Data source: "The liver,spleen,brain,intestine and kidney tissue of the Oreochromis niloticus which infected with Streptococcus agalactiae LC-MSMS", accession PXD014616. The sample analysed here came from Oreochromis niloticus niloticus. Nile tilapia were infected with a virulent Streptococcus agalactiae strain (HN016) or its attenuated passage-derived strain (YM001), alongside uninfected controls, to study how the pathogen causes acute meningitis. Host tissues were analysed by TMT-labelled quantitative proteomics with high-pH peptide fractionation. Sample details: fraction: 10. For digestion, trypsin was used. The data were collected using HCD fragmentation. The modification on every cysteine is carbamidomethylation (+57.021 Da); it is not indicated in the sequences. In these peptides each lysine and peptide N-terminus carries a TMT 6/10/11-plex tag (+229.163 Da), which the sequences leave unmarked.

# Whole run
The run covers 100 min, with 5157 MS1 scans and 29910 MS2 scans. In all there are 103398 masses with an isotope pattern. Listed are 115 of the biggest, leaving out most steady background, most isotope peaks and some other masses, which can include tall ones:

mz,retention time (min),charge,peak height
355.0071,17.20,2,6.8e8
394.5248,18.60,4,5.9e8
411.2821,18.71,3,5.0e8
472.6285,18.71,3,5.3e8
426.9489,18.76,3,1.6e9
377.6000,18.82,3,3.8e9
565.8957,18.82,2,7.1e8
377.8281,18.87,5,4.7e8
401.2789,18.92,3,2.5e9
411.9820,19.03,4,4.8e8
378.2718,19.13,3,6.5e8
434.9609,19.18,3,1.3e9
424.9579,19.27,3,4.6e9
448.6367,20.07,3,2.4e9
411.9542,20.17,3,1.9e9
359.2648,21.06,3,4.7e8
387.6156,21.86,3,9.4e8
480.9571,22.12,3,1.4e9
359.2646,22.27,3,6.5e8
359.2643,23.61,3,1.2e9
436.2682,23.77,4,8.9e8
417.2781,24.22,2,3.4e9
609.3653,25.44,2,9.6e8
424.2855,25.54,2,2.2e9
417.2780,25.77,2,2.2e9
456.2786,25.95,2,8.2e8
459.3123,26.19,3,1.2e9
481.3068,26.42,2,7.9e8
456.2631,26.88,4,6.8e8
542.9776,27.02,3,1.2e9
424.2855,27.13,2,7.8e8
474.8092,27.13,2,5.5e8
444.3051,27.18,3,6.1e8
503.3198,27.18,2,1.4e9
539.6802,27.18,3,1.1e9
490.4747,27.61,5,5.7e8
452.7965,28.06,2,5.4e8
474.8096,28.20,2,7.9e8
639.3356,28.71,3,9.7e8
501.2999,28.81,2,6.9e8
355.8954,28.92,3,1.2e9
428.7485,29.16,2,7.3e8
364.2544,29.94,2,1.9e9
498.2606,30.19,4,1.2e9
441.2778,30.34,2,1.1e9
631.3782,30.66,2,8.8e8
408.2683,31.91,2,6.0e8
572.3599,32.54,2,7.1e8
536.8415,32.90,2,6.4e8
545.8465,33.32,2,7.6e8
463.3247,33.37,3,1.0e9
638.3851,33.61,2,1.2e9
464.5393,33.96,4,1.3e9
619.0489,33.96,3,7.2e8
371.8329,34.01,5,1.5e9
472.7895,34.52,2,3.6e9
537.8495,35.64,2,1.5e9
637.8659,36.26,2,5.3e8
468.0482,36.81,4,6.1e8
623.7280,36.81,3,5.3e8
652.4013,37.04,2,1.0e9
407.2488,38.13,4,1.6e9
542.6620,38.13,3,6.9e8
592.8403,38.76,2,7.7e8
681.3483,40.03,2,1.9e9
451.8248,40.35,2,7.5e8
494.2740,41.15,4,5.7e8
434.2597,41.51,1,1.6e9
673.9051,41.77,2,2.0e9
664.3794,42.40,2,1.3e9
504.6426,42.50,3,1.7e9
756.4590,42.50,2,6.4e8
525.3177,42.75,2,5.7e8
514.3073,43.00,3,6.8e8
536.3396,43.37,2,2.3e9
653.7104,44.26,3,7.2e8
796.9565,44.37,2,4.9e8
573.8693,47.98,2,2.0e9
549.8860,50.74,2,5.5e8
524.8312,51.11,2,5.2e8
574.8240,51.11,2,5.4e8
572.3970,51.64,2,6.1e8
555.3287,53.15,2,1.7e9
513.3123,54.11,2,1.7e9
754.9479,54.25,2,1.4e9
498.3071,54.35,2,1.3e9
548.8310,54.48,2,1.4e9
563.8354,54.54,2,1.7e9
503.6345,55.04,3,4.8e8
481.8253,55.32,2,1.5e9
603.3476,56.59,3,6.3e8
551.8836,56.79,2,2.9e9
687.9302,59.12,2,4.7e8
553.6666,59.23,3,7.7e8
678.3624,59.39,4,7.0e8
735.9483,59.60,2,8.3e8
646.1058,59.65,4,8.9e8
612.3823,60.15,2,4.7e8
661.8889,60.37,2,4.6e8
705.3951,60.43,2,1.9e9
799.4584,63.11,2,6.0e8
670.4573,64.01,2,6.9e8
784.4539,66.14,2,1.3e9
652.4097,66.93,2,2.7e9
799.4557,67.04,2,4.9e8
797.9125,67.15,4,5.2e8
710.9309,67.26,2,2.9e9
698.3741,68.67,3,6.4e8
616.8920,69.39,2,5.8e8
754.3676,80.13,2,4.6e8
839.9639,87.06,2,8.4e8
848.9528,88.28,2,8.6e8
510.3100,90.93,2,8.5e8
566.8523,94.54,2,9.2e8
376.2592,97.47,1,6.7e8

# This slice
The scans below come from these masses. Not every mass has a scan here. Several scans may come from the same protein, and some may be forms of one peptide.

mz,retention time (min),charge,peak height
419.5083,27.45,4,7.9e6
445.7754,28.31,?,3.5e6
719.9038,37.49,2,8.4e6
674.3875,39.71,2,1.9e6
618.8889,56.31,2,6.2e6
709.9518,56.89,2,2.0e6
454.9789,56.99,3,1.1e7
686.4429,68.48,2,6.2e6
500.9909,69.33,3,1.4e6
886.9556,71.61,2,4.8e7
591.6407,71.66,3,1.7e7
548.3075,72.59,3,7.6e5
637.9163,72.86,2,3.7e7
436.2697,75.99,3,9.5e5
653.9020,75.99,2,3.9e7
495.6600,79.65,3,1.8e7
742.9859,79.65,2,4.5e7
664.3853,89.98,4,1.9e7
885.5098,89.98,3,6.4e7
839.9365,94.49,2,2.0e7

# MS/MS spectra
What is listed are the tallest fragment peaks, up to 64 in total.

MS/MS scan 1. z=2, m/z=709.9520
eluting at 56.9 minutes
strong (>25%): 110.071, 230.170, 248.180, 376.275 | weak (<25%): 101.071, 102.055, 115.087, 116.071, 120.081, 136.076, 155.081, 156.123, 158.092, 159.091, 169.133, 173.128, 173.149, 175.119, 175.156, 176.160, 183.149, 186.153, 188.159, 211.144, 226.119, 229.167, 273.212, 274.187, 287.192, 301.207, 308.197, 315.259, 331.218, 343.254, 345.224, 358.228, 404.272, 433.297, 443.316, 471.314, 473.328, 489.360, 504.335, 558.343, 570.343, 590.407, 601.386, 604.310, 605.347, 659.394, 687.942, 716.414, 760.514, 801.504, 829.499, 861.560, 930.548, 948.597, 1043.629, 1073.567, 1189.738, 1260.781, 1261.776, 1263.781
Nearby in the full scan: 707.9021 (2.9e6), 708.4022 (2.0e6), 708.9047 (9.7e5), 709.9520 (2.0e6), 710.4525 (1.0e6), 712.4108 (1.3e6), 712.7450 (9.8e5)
Match: AGLSTGLTLK (0.99)
Annotated peaks: y1 = 376.275 | y2 = 489.360 | y3 = 590.407 | y5 = 760.514 | y6 = 861.560 | y7 = 948.597 | b1 = 301.207 | b2 = 358.228 | b3 = 471.314 | b4 = 558.343 | b5 = 659.394 | b6 = 716.414 | b7 = 829.499 | b8 = 930.548 | b9 = 1043.629 | a1 = 273.212 | a3 = 443.316 | a7 = 801.504 | intact tag = 230.170

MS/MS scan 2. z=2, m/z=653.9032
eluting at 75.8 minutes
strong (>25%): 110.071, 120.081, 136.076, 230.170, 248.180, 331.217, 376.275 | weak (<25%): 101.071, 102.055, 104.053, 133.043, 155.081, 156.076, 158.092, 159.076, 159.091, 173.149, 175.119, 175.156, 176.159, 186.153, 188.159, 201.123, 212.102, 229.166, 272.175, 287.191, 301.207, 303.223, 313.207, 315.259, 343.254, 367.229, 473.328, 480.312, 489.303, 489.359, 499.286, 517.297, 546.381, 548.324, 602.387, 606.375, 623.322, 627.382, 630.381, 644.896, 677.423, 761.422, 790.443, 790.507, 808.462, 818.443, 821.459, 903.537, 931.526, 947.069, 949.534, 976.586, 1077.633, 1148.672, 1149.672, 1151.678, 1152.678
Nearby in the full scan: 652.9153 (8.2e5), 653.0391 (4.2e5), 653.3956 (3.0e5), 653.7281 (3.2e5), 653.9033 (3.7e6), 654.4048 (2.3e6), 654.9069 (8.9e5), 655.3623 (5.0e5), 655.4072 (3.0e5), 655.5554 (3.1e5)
Match: TWLMGLK (0.99)
Annotated peaks: y1 = 376.275 | y2 = 489.359 | y3 = 546.381 | y4 = 677.423 | y5 = 790.507 | y6 = 976.586 | b1 = 331.217 | b2 = 517.297 | b3 = 630.381 | b4 = 761.422 | b5 = 818.443 | b6 = 931.526 | b2-H2O = 499.286 | a1 = 303.223 | a2 = 489.303 | a3 = 602.387 | a5 = 790.443 | a6 = 903.537 | p-H2O++ = 644.896 | immonium M = 104.053 | immonium W = 159.091 | intact tag = 230.170

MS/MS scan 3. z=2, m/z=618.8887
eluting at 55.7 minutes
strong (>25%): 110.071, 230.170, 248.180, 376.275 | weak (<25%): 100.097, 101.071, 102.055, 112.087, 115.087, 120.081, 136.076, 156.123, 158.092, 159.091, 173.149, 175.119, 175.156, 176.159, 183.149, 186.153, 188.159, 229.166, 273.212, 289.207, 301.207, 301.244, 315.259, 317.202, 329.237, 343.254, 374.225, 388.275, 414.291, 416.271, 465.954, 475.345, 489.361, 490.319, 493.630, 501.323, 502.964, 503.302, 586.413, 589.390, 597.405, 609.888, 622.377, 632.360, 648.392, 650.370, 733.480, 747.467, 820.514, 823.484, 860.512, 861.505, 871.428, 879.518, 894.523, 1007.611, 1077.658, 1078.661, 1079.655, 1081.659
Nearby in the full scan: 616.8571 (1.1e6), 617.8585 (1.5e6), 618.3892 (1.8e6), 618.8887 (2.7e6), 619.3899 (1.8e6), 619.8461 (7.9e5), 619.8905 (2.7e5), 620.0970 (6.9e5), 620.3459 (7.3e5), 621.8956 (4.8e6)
Match: IASFVNK (0.99)
Annotated peaks: y1 = 376.275 | y2 = 490.319 | y3 = 589.390 | y5 = 823.484 | y6 = 894.523 | b1 = 343.254 | b2 = 414.291 | b3 = 501.323 | b4 = 648.392 | b5 = 747.467 | b6 = 861.505 | a1 = 315.259 | p-H2O++ = 609.888 | immonium F = 120.081 | intact tag = 230.170

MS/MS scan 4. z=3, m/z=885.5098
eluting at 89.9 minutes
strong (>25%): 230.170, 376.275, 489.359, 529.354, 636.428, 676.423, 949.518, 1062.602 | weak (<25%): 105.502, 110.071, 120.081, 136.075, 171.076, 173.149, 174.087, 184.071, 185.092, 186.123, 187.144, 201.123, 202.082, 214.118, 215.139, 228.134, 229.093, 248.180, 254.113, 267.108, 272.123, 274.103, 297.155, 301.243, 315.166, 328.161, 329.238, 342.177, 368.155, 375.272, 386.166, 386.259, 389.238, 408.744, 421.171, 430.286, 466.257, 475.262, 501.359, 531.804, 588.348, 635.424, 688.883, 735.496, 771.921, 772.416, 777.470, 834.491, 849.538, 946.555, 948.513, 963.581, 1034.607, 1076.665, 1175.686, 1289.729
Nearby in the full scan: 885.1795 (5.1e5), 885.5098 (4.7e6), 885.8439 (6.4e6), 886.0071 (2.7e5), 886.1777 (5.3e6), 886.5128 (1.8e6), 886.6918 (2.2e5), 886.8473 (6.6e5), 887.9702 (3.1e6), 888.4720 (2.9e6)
Match: VTVFTGDILNSTTLNNVFIK (0.99)
Annotated peaks: y1 = 376.275 | y2 = 489.359 | y3 = 636.428 | y4 = 735.496 | y5 = 849.538 | y6 = 963.581 | y7 = 1076.665 | b1 = 329.238 | b2 = 430.286 | b3 = 529.354 | b4 = 676.423 | b5 = 777.470 | b6 = 834.491 | b7 = 949.518 | b8 = 1062.602 | b9 = 1175.686 | b10 = 1289.729 | y6-NH3 = 946.555 | a1 = 301.243 | a3 = 501.359 | a8 = 1034.607 | int(NS-CO) = 174.087 | int(NS-H2O) = 184.071 | int(NV-CO) = 186.123 | int(TL-CO) = 187.144 | int(TV) = 201.123 | int(NS) = 202.082 | int(NV) = 214.118 | int(TL) = 215.139 | int(LN) = 228.134 | int(NN) = 229.093 | int(TGD) = 274.103 | int(LNS-H2O) = 297.155 | int(LNS) = 315.166 | int(NNV) = 328.161 | int(LNN) = 342.177 | int(FTGD) = 421.171 | immonium F = 120.081 | intact tag = 230.170

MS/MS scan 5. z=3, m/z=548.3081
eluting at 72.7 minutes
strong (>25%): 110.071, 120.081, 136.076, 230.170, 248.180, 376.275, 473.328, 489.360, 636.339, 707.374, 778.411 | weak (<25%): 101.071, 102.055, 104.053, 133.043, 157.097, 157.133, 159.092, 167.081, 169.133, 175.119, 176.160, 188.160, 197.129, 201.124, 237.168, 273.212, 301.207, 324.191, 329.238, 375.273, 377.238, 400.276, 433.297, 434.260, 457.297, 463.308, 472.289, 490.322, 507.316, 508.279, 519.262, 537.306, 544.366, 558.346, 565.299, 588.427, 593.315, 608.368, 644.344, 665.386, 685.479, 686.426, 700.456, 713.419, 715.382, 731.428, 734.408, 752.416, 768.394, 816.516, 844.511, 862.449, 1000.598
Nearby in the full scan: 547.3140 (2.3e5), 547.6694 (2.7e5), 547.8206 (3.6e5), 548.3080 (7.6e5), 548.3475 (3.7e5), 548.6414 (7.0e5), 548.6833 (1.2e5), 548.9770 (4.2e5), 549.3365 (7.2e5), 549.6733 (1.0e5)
Match: FGMAAALSGTMK (0.99)
Annotated peaks: y1 = 376.275 | y2 = 507.316 | y3 = 608.368 | y4 = 665.386 | y5 = 752.416 | b1 = 377.238 | b2 = 434.260 | b3 = 565.299 | b4 = 636.339 | b5 = 707.374 | b6 = 778.411 | y4-H2O++ = 324.191 | y5-H2O = 734.408 | a3 = 537.306 | immonium M = 104.053 | immonium F = 120.081 | intact tag = 230.170

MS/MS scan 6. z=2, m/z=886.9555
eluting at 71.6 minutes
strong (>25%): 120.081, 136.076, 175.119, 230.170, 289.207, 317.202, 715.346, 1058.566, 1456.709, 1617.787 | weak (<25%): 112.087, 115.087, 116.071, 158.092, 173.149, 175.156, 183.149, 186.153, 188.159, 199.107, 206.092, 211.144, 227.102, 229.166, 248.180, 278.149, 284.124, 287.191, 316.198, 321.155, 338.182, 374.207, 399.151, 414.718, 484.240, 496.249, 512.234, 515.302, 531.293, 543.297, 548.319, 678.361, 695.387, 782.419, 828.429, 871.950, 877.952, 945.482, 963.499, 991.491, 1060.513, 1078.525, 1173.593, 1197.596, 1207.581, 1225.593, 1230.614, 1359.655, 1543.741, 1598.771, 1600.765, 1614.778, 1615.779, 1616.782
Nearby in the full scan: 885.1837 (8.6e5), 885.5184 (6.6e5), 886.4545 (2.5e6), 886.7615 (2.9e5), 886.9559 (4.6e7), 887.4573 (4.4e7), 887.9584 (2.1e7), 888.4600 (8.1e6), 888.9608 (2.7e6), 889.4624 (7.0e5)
Match: SPEGDIYSFPIYR (0.99)
Annotated peaks: y1 = 175.119 | y2 = 338.182 | y4 = 548.319 | y5 = 695.387 | y6 = 782.419 | y7 = 945.482 | y8 = 1058.566 | y9 = 1173.593 | y10 = 1230.614 | y11 = 1359.655 | y12 = 1456.709 | b1 = 317.202 | b3 = 543.297 | b5 = 715.346 | b6 = 828.429 | b7 = 991.491 | b8 = 1078.525 | b9 = 1225.593 | y1-NH3 = 158.092 | y2-NH3 = 321.155 | y4-NH3 = 531.293 | y5-NH3 = 678.361 | b8-H2O = 1060.513 | b9-H2O = 1207.581 | a1 = 289.207 | a3 = 515.302 | a7 = 963.499 | a9 = 1197.596 | p-H2O++ = 877.952 | int(PI-CO) = 183.149 | int(PE-CO) = 199.107 | int(PI) = 211.144 | int(PE) = 227.102 | int(PEG) = 284.124 | int(PIY) = 374.207 | int(PEGD) = 399.151 | int(PEGDI) = 512.234 | immonium R-NH3 = 112.087 | immonium F = 120.081 | immonium Y = 136.076 | intact tag = 230.170

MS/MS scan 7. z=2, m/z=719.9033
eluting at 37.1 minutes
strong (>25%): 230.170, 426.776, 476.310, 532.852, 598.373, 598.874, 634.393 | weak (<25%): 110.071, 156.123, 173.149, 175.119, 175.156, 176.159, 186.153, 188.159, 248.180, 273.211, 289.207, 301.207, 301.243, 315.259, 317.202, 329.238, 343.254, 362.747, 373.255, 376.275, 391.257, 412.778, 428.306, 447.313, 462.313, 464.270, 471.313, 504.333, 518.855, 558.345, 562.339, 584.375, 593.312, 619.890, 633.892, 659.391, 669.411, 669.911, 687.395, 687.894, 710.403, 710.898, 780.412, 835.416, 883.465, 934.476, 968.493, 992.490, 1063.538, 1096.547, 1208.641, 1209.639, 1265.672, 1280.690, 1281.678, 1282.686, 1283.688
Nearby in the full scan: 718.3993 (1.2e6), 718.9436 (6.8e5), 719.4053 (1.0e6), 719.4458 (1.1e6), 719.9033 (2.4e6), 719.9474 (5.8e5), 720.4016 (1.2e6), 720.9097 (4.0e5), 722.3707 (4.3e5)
Match: IQSTSMDAK (0.99)
Annotated peaks: y1 = 376.275 | y2 = 447.313 | y3 = 562.339 | y5 = 780.412 | y7 = 968.493 | y8 = 1096.547 | b1 = 343.254 | b2 = 471.313 | b3 = 558.345 | b4 = 659.391 | b7 = 992.490 | b8 = 1063.538 | a1 = 315.259 | p-H2O++ = 710.898 | intact tag = 230.170

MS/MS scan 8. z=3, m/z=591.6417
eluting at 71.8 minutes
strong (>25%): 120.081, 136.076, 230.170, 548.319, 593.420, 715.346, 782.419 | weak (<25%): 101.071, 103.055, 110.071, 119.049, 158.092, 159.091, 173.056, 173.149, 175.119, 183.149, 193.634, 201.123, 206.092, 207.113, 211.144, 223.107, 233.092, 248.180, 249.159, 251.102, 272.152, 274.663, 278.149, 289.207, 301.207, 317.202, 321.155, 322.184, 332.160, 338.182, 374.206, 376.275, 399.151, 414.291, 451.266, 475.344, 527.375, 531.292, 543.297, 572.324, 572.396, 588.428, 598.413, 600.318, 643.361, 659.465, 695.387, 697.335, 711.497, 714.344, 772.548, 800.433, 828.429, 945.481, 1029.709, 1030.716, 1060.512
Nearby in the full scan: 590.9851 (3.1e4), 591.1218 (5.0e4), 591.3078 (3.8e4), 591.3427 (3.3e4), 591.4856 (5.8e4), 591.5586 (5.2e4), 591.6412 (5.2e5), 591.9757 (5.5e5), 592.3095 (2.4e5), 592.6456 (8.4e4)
The same neutral mass as scan 6, at another charge and at about the same time. The peaks in common include scan 6's b5, b6, y1, y2, y4, y5, y6 and y7.
Match: SPEGDIYSFPIYR (0.99)
Annotated peaks: y1 = 175.119 | y2 = 338.182 | y3 = 451.266 | y4 = 548.319 | y4++ = 274.663 | y5 = 695.387 | y6 = 782.419 | y7 = 945.481 | b1 = 317.202 | b3 = 543.297 | b4 = 600.318 | b5 = 715.346 | b6 = 828.429 | y1-NH3 = 158.092 | y2-NH3 = 321.155 | y4-NH3 = 531.292 | b5-H2O = 697.335 | b8-H2O = 1060.512 | a1 = 289.207 | a4 = 572.324 | a6 = 800.433 | int(GD) = 173.056 | int(PI-CO) = 183.149 | int(PI) = 211.144 | int(YS-CO) = 223.107 | int(YS-H2O) = 233.092 | int(YS) = 251.102 | int(SFP) = 332.160 | int(PIY) = 374.206 | int(PEGD) = 399.151 | immonium F = 120.081 | immonium Y = 136.076 | intact tag = 230.170

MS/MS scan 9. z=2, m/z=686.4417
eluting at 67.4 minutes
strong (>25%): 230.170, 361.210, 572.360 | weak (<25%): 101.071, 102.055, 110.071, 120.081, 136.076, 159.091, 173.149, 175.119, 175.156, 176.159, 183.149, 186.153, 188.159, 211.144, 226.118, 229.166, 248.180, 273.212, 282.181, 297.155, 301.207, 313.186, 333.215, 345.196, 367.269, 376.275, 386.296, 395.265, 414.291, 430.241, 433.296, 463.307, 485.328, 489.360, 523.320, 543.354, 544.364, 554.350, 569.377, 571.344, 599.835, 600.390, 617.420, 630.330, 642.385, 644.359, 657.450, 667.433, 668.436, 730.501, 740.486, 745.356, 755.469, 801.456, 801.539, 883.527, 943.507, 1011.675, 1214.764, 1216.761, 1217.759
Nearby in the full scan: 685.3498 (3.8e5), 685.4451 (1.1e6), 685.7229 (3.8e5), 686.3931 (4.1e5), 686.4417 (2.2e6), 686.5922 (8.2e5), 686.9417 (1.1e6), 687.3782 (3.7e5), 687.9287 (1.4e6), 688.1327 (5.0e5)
Match: MPIAIQLK (0.99)
Annotated peaks: y1 = 376.275 | y2 = 489.360 | y3 = 617.420 | y4 = 730.501 | y5 = 801.539 | y7 = 1011.675 | b1 = 361.210 | b3 = 571.344 | b4 = 642.385 | b5 = 755.469 | b6 = 883.527 | y3-NH3 = 600.390 | a1 = 333.215 | a3 = 543.354 | int(PIA) = 282.181 | int(AIQ) = 313.186 | int(PIAI) = 395.265 | int(PIAIQ) = 523.320 | immonium Q = 101.071 | intact tag = 230.170

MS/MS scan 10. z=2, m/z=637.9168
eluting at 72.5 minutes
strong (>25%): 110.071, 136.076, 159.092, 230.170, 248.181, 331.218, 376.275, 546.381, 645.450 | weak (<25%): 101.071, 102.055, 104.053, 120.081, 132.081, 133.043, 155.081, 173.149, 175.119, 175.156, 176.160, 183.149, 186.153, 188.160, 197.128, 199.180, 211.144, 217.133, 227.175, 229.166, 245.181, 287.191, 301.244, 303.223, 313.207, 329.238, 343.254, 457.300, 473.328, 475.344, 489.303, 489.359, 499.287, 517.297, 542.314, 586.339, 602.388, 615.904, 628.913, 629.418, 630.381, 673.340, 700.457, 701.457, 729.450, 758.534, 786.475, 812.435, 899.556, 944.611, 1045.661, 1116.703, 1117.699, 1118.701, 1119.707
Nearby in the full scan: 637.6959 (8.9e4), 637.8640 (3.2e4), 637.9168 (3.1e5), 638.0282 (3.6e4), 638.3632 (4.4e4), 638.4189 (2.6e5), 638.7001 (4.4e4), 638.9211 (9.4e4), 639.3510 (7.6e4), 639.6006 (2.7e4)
Match: TWLVGLK (0.99)
Annotated peaks: y1 = 376.275 | y2 = 489.359 | y3 = 546.381 | y4 = 645.450 | y5 = 758.534 | y6 = 944.611 | b1 = 331.218 | b2 = 517.297 | b3 = 630.381 | b4 = 729.450 | b5 = 786.475 | b6 = 899.556 | b2-H2O = 499.287 | a1 = 303.223 | a2 = 489.303 | a3 = 602.388 | a4 = 701.457 | p-H2O++ = 628.913 | immonium W = 159.092 | intact tag = 230.170 | p-H2O++ isotope = 629.418

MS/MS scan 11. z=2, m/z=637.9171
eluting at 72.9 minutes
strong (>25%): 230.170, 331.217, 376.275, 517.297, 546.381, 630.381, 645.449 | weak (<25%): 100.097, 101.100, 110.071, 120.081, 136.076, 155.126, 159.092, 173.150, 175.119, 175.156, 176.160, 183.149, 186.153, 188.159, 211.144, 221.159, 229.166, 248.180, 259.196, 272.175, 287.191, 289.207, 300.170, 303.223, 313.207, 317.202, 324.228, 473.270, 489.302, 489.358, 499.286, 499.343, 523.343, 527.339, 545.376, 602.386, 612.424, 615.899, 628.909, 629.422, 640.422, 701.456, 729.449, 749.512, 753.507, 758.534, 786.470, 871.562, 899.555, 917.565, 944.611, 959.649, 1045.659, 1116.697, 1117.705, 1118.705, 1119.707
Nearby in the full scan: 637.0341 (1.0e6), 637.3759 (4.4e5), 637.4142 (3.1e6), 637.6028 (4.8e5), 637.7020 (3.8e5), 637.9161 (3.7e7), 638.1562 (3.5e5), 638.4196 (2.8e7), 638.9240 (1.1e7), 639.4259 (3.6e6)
Same precursor as scan 10 and at about the same time. Recurring here: that scan's b5, b6, y1, y2, y3, y4, y5 and y6.
Match: TWLVGLK (0.99)
Annotated peaks: y1 = 376.275 | y2 = 489.358 | y3 = 546.381 | y4 = 645.449 | y5 = 758.534 | y6 = 944.611 | b1 = 331.217 | b2 = 517.297 | b3 = 630.381 | b4 = 729.449 | b5 = 786.470 | b6 = 899.555 | b2-H2O = 499.286 | a1 = 303.223 | a2 = 489.302 | a3 = 602.386 | a4 = 701.456 | a6 = 871.562 | p-H2O++ = 628.909 | int(WL-CO) = 272.175 | int(WL) = 300.170 | immonium W = 159.092 | intact tag = 230.170
Further peaks fit a co-eluting peptide: SPLIIFK, charge 2, m/z 638.43; its peaks: y2 = 523.343 | b3 = 527.339 | b4 = 640.422 | y4 = 749.512 | b5 = 753.507 | y6 = 959.649

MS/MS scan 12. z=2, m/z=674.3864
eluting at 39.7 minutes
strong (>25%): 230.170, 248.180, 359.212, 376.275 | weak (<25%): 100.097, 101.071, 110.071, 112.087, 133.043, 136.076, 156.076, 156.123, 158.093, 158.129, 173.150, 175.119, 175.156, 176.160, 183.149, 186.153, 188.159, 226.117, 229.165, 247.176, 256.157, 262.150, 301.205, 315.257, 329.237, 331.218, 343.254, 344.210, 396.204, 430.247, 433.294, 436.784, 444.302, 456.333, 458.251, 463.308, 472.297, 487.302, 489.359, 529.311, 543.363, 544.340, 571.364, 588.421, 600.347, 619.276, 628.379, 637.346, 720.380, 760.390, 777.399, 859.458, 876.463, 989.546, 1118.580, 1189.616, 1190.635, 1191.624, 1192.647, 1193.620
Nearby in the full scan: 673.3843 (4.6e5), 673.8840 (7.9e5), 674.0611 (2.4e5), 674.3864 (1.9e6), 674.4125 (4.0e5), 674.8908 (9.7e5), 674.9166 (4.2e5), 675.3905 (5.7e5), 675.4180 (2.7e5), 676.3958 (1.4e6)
Match: ELVGPCSK (0.75)
Annotated peaks: y1 = 376.275 | y2 = 463.308 | y4 = 720.380 | y5 = 777.399 | b1 = 359.212 | b2 = 472.297 | b3 = 571.364 | b4 = 628.379 | y5-NH3 = 760.390 | y6-NH3 = 859.458 | a1 = 331.218 | a2 = 444.302 | a3 = 543.363 | immonium C(cam) = 133.043 | intact tag = 230.170

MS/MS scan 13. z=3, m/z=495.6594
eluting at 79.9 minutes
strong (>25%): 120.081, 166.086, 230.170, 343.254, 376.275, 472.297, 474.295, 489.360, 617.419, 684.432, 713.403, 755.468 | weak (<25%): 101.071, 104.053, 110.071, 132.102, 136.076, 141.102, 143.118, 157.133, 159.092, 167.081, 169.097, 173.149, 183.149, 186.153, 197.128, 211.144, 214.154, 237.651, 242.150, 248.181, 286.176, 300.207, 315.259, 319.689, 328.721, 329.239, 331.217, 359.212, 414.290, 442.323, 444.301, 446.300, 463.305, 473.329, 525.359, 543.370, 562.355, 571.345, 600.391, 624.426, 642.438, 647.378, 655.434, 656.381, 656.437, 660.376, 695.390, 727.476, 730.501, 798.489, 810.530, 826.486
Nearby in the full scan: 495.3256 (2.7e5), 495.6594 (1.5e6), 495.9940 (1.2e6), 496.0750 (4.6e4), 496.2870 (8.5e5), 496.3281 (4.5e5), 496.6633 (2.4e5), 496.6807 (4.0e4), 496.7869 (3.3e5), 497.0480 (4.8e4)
Relative to scan 9, this peptide measures about 113.09 Da heavier. Recurring here: that scan's y1, y2, y3 and y4. Moved by the same mass: that scan's b1 to 474.295 (b2 here), b3 to 684.432 (b4 here), b4 to 755.468 (b5 here).
Match: LMPIAIQLK (0.99)
Annotated peaks: y1 = 376.275 | y2 = 489.360 | y3 = 617.419 | y4 = 730.501 | b1 = 343.254 | b2 = 474.295 | b3 = 571.345 | b4 = 684.432 | b5 = 755.468 | y3-NH3 = 600.391 | a1 = 315.259 | a2 = 446.300 | a4 = 656.437 | a5 = 727.476 | int(PI-CO) = 183.149 | int(PI) = 211.144 | int(IQ-CO) = 214.154 | int(IQ) = 242.150 | immonium Q = 101.071 | immonium M = 104.053 | intact tag = 230.170

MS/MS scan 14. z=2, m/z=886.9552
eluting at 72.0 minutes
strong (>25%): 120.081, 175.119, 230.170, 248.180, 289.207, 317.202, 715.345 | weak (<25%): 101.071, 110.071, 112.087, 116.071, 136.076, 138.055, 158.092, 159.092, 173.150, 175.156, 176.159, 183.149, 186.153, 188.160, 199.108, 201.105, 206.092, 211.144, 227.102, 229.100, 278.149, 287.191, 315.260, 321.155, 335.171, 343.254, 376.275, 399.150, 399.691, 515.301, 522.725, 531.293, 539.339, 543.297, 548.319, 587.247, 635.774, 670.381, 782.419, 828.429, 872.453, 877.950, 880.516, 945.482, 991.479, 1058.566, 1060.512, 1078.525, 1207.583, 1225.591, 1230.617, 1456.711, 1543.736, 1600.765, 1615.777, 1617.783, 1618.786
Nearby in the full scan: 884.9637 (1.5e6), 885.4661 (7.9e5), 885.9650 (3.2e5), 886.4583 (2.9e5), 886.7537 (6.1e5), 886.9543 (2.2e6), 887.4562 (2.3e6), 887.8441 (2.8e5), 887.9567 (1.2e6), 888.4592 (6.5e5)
The same precursor as scan 6 and at about the same time. Shared peaks include scan 6's b9, y1, y4, y6, y7, y8, y10 and y12.
Match: SPEGDIYSFPIYR (0.99)
Annotated peaks: y1 = 175.119 | y4 = 548.319 | y6 = 782.419 | y7 = 945.482 | y8 = 1058.566 | y10 = 1230.617 | y12 = 1456.711 | b1 = 317.202 | b3 = 543.297 | b5 = 715.345 | b6 = 828.429 | b8 = 1078.525 | b9 = 1225.591 | y1-NH3 = 158.092 | y2-NH3 = 321.155 | y4-NH3 = 531.293 | b8-H2O = 1060.512 | b9-H2O = 1207.583 | a1 = 289.207 | a3 = 515.301 | p-H2O++ = 877.950 | int(PI-CO) = 183.149 | int(PE-CO) = 199.108 | int(PI) = 211.144 | int(PE) = 227.102 | int(PEGD) = 399.150 | immonium R-NH3 = 112.087 | immonium F = 120.081 | immonium Y = 136.076 | intact tag = 230.170

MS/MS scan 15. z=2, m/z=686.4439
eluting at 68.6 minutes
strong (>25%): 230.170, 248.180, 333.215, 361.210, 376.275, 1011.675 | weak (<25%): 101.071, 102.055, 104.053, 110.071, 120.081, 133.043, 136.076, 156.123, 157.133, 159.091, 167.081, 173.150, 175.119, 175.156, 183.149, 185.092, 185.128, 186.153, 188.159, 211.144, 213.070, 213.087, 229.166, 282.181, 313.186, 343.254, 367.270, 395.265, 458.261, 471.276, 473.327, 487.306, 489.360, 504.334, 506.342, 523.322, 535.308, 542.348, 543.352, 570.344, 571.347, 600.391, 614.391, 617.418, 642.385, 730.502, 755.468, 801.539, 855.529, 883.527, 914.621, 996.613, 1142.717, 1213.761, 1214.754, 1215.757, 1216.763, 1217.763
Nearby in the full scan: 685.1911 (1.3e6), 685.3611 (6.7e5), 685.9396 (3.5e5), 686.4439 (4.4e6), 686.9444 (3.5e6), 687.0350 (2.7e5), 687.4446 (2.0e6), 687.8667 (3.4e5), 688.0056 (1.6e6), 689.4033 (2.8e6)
The same precursor as scan 9. Shared peaks include that scan's b5, b6, y1, y2, y3, y4, y5 and y7.
Match: MPIAIQLK (0.99)
Annotated peaks: y1 = 376.275 | y2 = 489.360 | y3 = 617.418 | y4 = 730.502 | y5 = 801.539 | y6 = 914.621 | y7 = 1011.675 | y7++ = 506.342 | b1 = 361.210 | b2 = 458.261 | b3 = 571.347 | b4 = 642.385 | b5 = 755.468 | b6 = 883.527 | b7 = 996.613 | y3-NH3 = 600.391 | a1 = 333.215 | a3 = 543.352 | a4 = 614.391 | a6 = 855.529 | int(IA-CO) = 157.133 | int(PI-CO) = 183.149 | int(IA) = 185.128 | int(PI) = 211.144 | int(PIA) = 282.181 | int(AIQ) = 313.186 | int(PIAI) = 395.265 | int(PIAIQ) = 523.322 | immonium Q = 101.071 | immonium M = 104.053 | intact tag = 230.170

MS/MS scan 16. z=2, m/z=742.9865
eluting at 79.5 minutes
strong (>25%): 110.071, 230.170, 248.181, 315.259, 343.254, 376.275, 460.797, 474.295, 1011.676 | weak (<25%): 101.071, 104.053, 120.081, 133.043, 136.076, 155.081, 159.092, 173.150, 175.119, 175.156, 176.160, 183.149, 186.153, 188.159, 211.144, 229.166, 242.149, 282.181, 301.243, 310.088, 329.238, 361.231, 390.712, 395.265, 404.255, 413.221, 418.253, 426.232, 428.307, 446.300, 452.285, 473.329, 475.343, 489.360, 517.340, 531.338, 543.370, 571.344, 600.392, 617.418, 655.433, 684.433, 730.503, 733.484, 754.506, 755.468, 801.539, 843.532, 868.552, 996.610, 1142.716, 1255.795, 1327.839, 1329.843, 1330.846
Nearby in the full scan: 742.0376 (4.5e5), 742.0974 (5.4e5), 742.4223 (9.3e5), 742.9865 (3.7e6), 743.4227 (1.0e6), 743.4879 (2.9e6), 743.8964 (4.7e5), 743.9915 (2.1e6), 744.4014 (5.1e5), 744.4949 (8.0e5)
The same neutral mass as scan 13, at another charge and at about the same time. Recurring here: scan 13's b2, b3, b4, b5, y1, y2, y3 and y4.
Match: LMPIAIQLK (0.99)
Annotated peaks: y1 = 376.275 | y2 = 489.360 | y3 = 617.418 | y4 = 730.503 | y5 = 801.539 | y7 = 1011.676 | y8 = 1142.716 | b1 = 343.254 | b2 = 474.295 | b3 = 571.344 | b4 = 684.433 | b5 = 755.468 | b6 = 868.552 | b7 = 996.610 | y3-NH3 = 600.392 | a1 = 315.259 | a2 = 446.300 | int(PI-CO) = 183.149 | int(PI) = 211.144 | int(IQ) = 242.149 | int(PIA) = 282.181 | int(PIAI) = 395.265 | int(MPIA) = 413.221 | immonium Q = 101.071 | immonium M = 104.053 | intact tag = 230.170

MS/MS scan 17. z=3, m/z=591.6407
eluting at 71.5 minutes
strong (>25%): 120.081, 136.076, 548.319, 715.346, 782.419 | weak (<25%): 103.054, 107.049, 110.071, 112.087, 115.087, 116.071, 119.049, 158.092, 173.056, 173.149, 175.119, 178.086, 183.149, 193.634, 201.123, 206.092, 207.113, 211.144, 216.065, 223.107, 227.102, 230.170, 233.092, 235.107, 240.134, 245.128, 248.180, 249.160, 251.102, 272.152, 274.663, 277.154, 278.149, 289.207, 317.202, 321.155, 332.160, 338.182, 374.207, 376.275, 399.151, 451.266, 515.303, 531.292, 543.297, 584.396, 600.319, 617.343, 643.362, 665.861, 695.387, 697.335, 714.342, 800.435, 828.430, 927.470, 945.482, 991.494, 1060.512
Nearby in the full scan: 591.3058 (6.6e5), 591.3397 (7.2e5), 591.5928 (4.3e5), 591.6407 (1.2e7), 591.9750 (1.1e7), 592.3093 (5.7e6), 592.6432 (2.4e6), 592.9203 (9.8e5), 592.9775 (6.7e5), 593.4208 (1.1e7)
The same precursor as scan 8 and at about the same time. Recurring here: scan 8's y1, y2, y3, y4, y4++, y5, y6 and y7.
Match: SPEGDIYSFPIYR (0.99)
Annotated peaks: y1 = 175.119 | y2 = 338.182 | y3 = 451.266 | y4 = 548.319 | y4++ = 274.663 | y5 = 695.387 | y6 = 782.419 | y7 = 945.482 | b1 = 317.202 | b3 = 543.297 | b4 = 600.319 | b5 = 715.346 | b6 = 828.430 | b7 = 991.494 | y1-NH3 = 158.092 | y2-NH3 = 321.155 | y4-NH3 = 531.292 | y7-H2O = 927.470 | b5-H2O = 697.335 | b8-H2O = 1060.512 | a1 = 289.207 | a3 = 515.303 | a6 = 800.435 | int(GD) = 173.056 | int(PI-CO) = 183.149 | int(SF-CO) = 207.113 | int(PI) = 211.144 | int(YS-CO) = 223.107 | int(PE) = 227.102 | int(YS-H2O) = 233.092 | int(SF) = 235.107 | int(FP) = 245.128 | int(IY-CO) = 249.160 | int(YS) = 251.102 | int(IY) = 277.154 | int(SFP) = 332.160 | int(PIY) = 374.207 | int(PEGD) = 399.151 | immonium R-NH3 = 112.087 | immonium F = 120.081 | immonium Y = 136.076 | intact tag = 230.170

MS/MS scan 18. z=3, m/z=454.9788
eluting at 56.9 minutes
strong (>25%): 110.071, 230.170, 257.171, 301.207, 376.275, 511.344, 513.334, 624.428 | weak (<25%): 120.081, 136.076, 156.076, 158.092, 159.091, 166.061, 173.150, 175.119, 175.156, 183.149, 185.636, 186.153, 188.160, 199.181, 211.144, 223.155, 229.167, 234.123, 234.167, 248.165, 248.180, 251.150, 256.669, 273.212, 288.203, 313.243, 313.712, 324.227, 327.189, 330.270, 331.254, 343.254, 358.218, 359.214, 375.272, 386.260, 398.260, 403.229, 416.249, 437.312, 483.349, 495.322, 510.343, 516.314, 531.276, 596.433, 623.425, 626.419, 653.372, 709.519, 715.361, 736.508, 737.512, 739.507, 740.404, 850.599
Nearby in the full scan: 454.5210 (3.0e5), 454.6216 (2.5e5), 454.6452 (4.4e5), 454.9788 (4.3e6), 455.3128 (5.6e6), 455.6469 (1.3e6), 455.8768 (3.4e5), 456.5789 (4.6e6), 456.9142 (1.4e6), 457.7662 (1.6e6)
Match: APLILLHK (0.99)
Annotated peaks: y1 = 376.275 | y2 = 513.334 | y2++ = 257.171 | y3 = 626.419 | y3++ = 313.712 | y4 = 739.507 | b1 = 301.207 | b2 = 398.260 | b3 = 511.344 | b4 = 624.428 | b5 = 737.512 | b6 = 850.599 | y2-H2O = 495.322 | a1 = 273.212 | a3 = 483.349 | a4 = 596.433 | a5 = 709.519 | int(PL-CO) = 183.149 | int(PL) = 211.144 | int(LH-CO) = 223.155 | int(LH) = 251.150 | int(PLI) = 324.227 | int(PLIL) = 437.312 | immonium H = 110.071 | intact tag = 230.170

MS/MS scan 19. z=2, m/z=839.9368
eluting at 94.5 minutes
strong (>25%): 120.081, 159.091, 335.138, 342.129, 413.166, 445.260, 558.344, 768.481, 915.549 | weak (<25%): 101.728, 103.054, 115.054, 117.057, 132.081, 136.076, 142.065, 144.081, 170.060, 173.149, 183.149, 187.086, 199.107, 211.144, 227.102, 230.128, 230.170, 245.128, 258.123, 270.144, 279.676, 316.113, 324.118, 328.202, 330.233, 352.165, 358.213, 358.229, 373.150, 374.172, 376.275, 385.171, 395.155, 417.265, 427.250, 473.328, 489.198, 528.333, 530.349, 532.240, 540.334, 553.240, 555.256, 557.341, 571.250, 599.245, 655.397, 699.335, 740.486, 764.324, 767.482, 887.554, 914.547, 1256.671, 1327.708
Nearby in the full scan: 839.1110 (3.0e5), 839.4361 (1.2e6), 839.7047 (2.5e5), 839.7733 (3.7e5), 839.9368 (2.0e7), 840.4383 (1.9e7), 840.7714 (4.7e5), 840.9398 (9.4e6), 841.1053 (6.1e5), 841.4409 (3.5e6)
Match: QSLPLFPEDAWF (0.99)
Annotated peaks: y2 = 352.165 | y6 = 764.324 | b1 = 358.229 | b2 = 445.260 | b3 = 558.344 | b4 = 655.397 | b5 = 768.481 | b6 = 915.549 | b9 = 1256.671 | b10 = 1327.708 | b2-H2O = 427.250 | b3-H2O = 540.334 | a1 = 330.233 | a2 = 417.265 | a3 = 530.349 | a5 = 740.486 | a6 = 887.554 | int(LP-CO) = 183.149 | int(PE-CO) = 199.107 | int(LP) = 211.144 | int(PE) = 227.102 | int(AW-CO) = 230.128 | int(FP) = 245.128 | int(AW) = 258.123 | int(EDA) = 316.113 | int(PED-H2O) = 324.118 | int(PED) = 342.129 | int(PLF) = 358.213 | int(DAW) = 373.150 | int(FPE) = 374.172 | int(PEDA) = 413.166 | int(FPED) = 489.198 | int(PEDAW) = 599.245 | int(PLFPED) = 699.335 | immonium F = 120.081 | immonium W = 159.091 | intact tag = 230.170

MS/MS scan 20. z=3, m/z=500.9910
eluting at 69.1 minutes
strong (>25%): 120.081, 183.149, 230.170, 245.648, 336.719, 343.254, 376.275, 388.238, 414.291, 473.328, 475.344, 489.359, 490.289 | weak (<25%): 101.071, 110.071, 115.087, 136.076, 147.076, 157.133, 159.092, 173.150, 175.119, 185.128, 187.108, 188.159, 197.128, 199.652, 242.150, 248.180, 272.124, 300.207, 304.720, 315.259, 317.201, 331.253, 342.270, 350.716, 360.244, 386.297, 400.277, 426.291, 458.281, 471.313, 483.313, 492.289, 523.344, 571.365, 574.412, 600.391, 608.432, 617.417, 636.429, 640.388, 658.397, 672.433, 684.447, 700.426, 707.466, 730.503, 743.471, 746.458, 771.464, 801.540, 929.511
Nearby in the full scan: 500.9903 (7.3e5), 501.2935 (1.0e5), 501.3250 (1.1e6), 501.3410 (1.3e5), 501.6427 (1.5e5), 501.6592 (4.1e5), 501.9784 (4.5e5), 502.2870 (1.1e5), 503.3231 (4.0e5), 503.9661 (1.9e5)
Against scan 16, the neutral mass is about 15.99 Da heavier. Recurring here: that scan's b1, y1, y2, y3, y4 and y5. Shifted by that mass: that scan's b2 to 490.289, b4 to 700.426, b5 to 771.464.
Match: LM(+15.99)PIAIQLK (0.99)
Annotated peaks: y1 = 376.275 | y2 = 489.359 | y3 = 617.417 | y4 = 730.503 | y5 = 801.540 | b1 = 343.254 | b2 = 490.289 | b4 = 700.426 | b5 = 771.464 | y3-NH3 = 600.391 | b2-CH4SO = 426.291 | b3-CH4SO = 523.344 | b4-CH4SO = 636.429 | b5-CH4SO = 707.466 | a1 = 315.259 | a4 = 672.433 | a5 = 743.471 | immonium Q = 101.071 | intact tag = 230.170

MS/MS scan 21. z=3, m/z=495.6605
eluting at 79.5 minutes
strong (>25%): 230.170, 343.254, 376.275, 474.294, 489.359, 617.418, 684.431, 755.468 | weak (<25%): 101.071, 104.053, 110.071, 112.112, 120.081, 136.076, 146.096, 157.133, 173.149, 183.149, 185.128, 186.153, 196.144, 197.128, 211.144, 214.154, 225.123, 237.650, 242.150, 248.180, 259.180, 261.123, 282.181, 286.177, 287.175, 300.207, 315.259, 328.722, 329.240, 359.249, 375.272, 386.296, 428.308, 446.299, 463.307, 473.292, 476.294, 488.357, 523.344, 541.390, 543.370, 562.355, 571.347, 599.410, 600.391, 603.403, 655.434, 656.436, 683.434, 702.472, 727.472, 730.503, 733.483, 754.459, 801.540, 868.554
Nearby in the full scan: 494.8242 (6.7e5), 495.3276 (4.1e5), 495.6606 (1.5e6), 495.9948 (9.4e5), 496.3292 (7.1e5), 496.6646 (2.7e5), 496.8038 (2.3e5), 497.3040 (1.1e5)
Same neutral mass as scan 16, in a different charge state and at about the same time. Shared peaks include that scan's b4, b5, b6, y1, y2, y3, y4 and y5.
Match: LMPIAIQLK (0.99)
Annotated peaks: y1 = 376.275 | y2 = 489.359 | y3 = 617.418 | y4 = 730.503 | y5 = 801.540 | b1 = 343.254 | b2 = 474.294 | b3 = 571.347 | b4 = 684.431 | b5 = 755.468 | b6 = 868.554 | y1-NH3 = 359.249 | y3-H2O = 599.410 | y3-NH3 = 600.391 | a1 = 315.259 | a2 = 446.299 | a4 = 656.436 | a5 = 727.472 | int(IA-CO) = 157.133 | int(PI-CO) = 183.149 | int(IA) = 185.128 | int(PI) = 211.144 | int(IQ-CO) = 214.154 | int(IQ) = 242.150 | int(PIA) = 282.181 | immonium Q = 101.071 | immonium M = 104.053 | intact tag = 230.170

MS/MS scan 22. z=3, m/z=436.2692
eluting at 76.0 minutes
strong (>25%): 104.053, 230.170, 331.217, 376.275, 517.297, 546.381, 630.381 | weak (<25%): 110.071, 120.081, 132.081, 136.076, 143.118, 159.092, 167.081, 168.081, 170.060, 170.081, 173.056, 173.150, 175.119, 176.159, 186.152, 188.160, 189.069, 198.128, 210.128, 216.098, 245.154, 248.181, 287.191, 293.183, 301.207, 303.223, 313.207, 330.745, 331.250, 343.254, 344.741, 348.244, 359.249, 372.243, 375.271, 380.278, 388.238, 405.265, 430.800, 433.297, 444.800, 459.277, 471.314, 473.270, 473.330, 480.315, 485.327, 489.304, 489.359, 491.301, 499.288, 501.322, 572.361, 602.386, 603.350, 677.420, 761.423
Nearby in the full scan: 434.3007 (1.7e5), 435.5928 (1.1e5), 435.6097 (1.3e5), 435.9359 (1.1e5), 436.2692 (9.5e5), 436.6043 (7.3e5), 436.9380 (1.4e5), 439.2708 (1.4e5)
The same neutral mass as scan 2, in a different charge state and at about the same time. The peaks in common include that scan's b1, b2, b3, b4, y1, y2, y3 and y4.
Match: TWLMGLK (0.99)
Annotated peaks: y1 = 376.275 | y2 = 489.359 | y3 = 546.381 | y4 = 677.420 | b1 = 331.217 | b2 = 517.297 | b3 = 630.381 | b4 = 761.423 | y1-NH3 = 359.249 | b2-H2O = 499.288 | a1 = 303.223 | a2 = 489.304 | a3 = 602.386 | int(MG) = 189.069 | immonium M = 104.053 | immonium W = 159.092 | intact tag = 230.170

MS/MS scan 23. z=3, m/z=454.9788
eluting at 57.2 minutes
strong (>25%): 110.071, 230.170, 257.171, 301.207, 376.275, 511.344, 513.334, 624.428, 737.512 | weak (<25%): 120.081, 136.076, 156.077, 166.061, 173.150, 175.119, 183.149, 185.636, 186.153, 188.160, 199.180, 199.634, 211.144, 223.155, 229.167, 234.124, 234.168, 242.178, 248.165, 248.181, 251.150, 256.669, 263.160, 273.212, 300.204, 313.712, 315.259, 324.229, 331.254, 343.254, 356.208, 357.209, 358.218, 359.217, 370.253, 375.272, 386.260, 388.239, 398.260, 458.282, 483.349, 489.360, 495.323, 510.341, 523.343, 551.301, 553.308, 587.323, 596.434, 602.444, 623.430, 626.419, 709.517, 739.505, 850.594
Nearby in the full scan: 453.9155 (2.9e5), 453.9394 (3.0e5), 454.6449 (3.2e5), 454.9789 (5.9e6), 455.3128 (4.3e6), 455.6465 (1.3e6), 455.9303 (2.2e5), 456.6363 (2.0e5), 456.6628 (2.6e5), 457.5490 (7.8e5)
The same precursor as scan 18 and at about the same time. Recurring here: that scan's b5, b6, y1, y2, y2++, y3, y3++ and y4.
Match: APLILLHK (0.99)
Annotated peaks: y1 = 376.275 | y2 = 513.334 | y2++ = 257.171 | y3 = 626.419 | y3++ = 313.712 | y4 = 739.505 | y4++ = 370.253 | b1 = 301.207 | b2 = 398.260 | b3 = 511.344 | b4 = 624.428 | b5 = 737.512 | b6 = 850.594 | y2-H2O = 495.323 | a1 = 273.212 | a3 = 483.349 | a4 = 596.434 | a5 = 709.517 | int(PL-CO) = 183.149 | int(PL) = 211.144 | int(LH-CO) = 223.155 | int(LH) = 251.150 | int(PLI) = 324.229 | immonium H = 110.071 | intact tag = 230.170

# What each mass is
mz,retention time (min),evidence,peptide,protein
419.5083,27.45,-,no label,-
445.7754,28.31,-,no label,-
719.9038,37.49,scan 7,IQSTSMDAK,ELMO1
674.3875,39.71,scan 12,ELVGPCSK (uncertain),"ACADVL, if the peptide is right"
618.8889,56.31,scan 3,IASFVNK,ELMO1
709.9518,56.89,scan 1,AGLSTGLTLK,ACADVL
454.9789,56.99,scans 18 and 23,APLILLHK,"Arachidonate 12-lipoxygenase, 12R-type (A0A669FCD5)"
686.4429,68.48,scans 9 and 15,MPIAIQLK,"Arachidonate 12-lipoxygenase, 12R-type (A0A669FCD5)"
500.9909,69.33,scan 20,LM(+15.99)PIAIQLK,"Arachidonate 12-lipoxygenase, 12R-type (A0A669FCD5)"
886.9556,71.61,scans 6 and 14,SPEGDIYSFPIYR,"Arachidonate 12-lipoxygenase, 12R-type (A0A669FCD5)"
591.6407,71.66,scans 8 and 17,SPEGDIYSFPIYR,"Arachidonate 12-lipoxygenase, 12R-type (A0A669FCD5)"
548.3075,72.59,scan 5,FGMAAALSGTMK,ACADVL
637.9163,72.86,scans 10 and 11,TWLVGLK,"a variant or close relative of Arachidonate 12-lipoxygenase, 12R-type (A0A669FCD5)"
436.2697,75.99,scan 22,TWLMGLK,"Arachidonate 12-lipoxygenase, 12R-type (A0A669FCD5)"
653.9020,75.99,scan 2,TWLMGLK,"Arachidonate 12-lipoxygenase, 12R-type (A0A669FCD5)"
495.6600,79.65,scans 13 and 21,LMPIAIQLK,"Arachidonate 12-lipoxygenase, 12R-type (A0A669FCD5)"
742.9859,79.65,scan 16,LMPIAIQLK,"Arachidonate 12-lipoxygenase, 12R-type (A0A669FCD5)"
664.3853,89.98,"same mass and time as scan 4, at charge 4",VTVFTGDILNSTTLNNVFIK,"Arachidonate 12-lipoxygenase, 12R-type (A0A669FCD5)"
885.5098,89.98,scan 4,VTVFTGDILNSTTLNNVFIK,"Arachidonate 12-lipoxygenase, 12R-type (A0A669FCD5)"
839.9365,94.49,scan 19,QSLPLFPEDAWF,"Arachidonate 12-lipoxygenase, 12R-type (A0A669FCD5)"

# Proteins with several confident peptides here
- Scans 1 and 5: 2 peptides of Very long-chain specific acyl-CoA dehydrogenase, mitochondrial (ACADVL, I3JB46). These scans cover residues 347-358 and 518-527 of its 659 residues. Scan 12 may belong here too.
- Scans 2, 4, 6, 8, 9, 10, 11, 13, 14, 15, 16, 17, 18, 19, 20, 21, 22 and 23: 8 peptides of Arachidonate 12-lipoxygenase, 12R-type (LOC100706043, A0A669FCD5) or of its close relatives.
- Scans 3 and 7: 2 peptides of Engulfment and cell motility 1 (ELMO1, A0A669B917). These scans cover residues 92-100 and 184-190 of its 740 residues.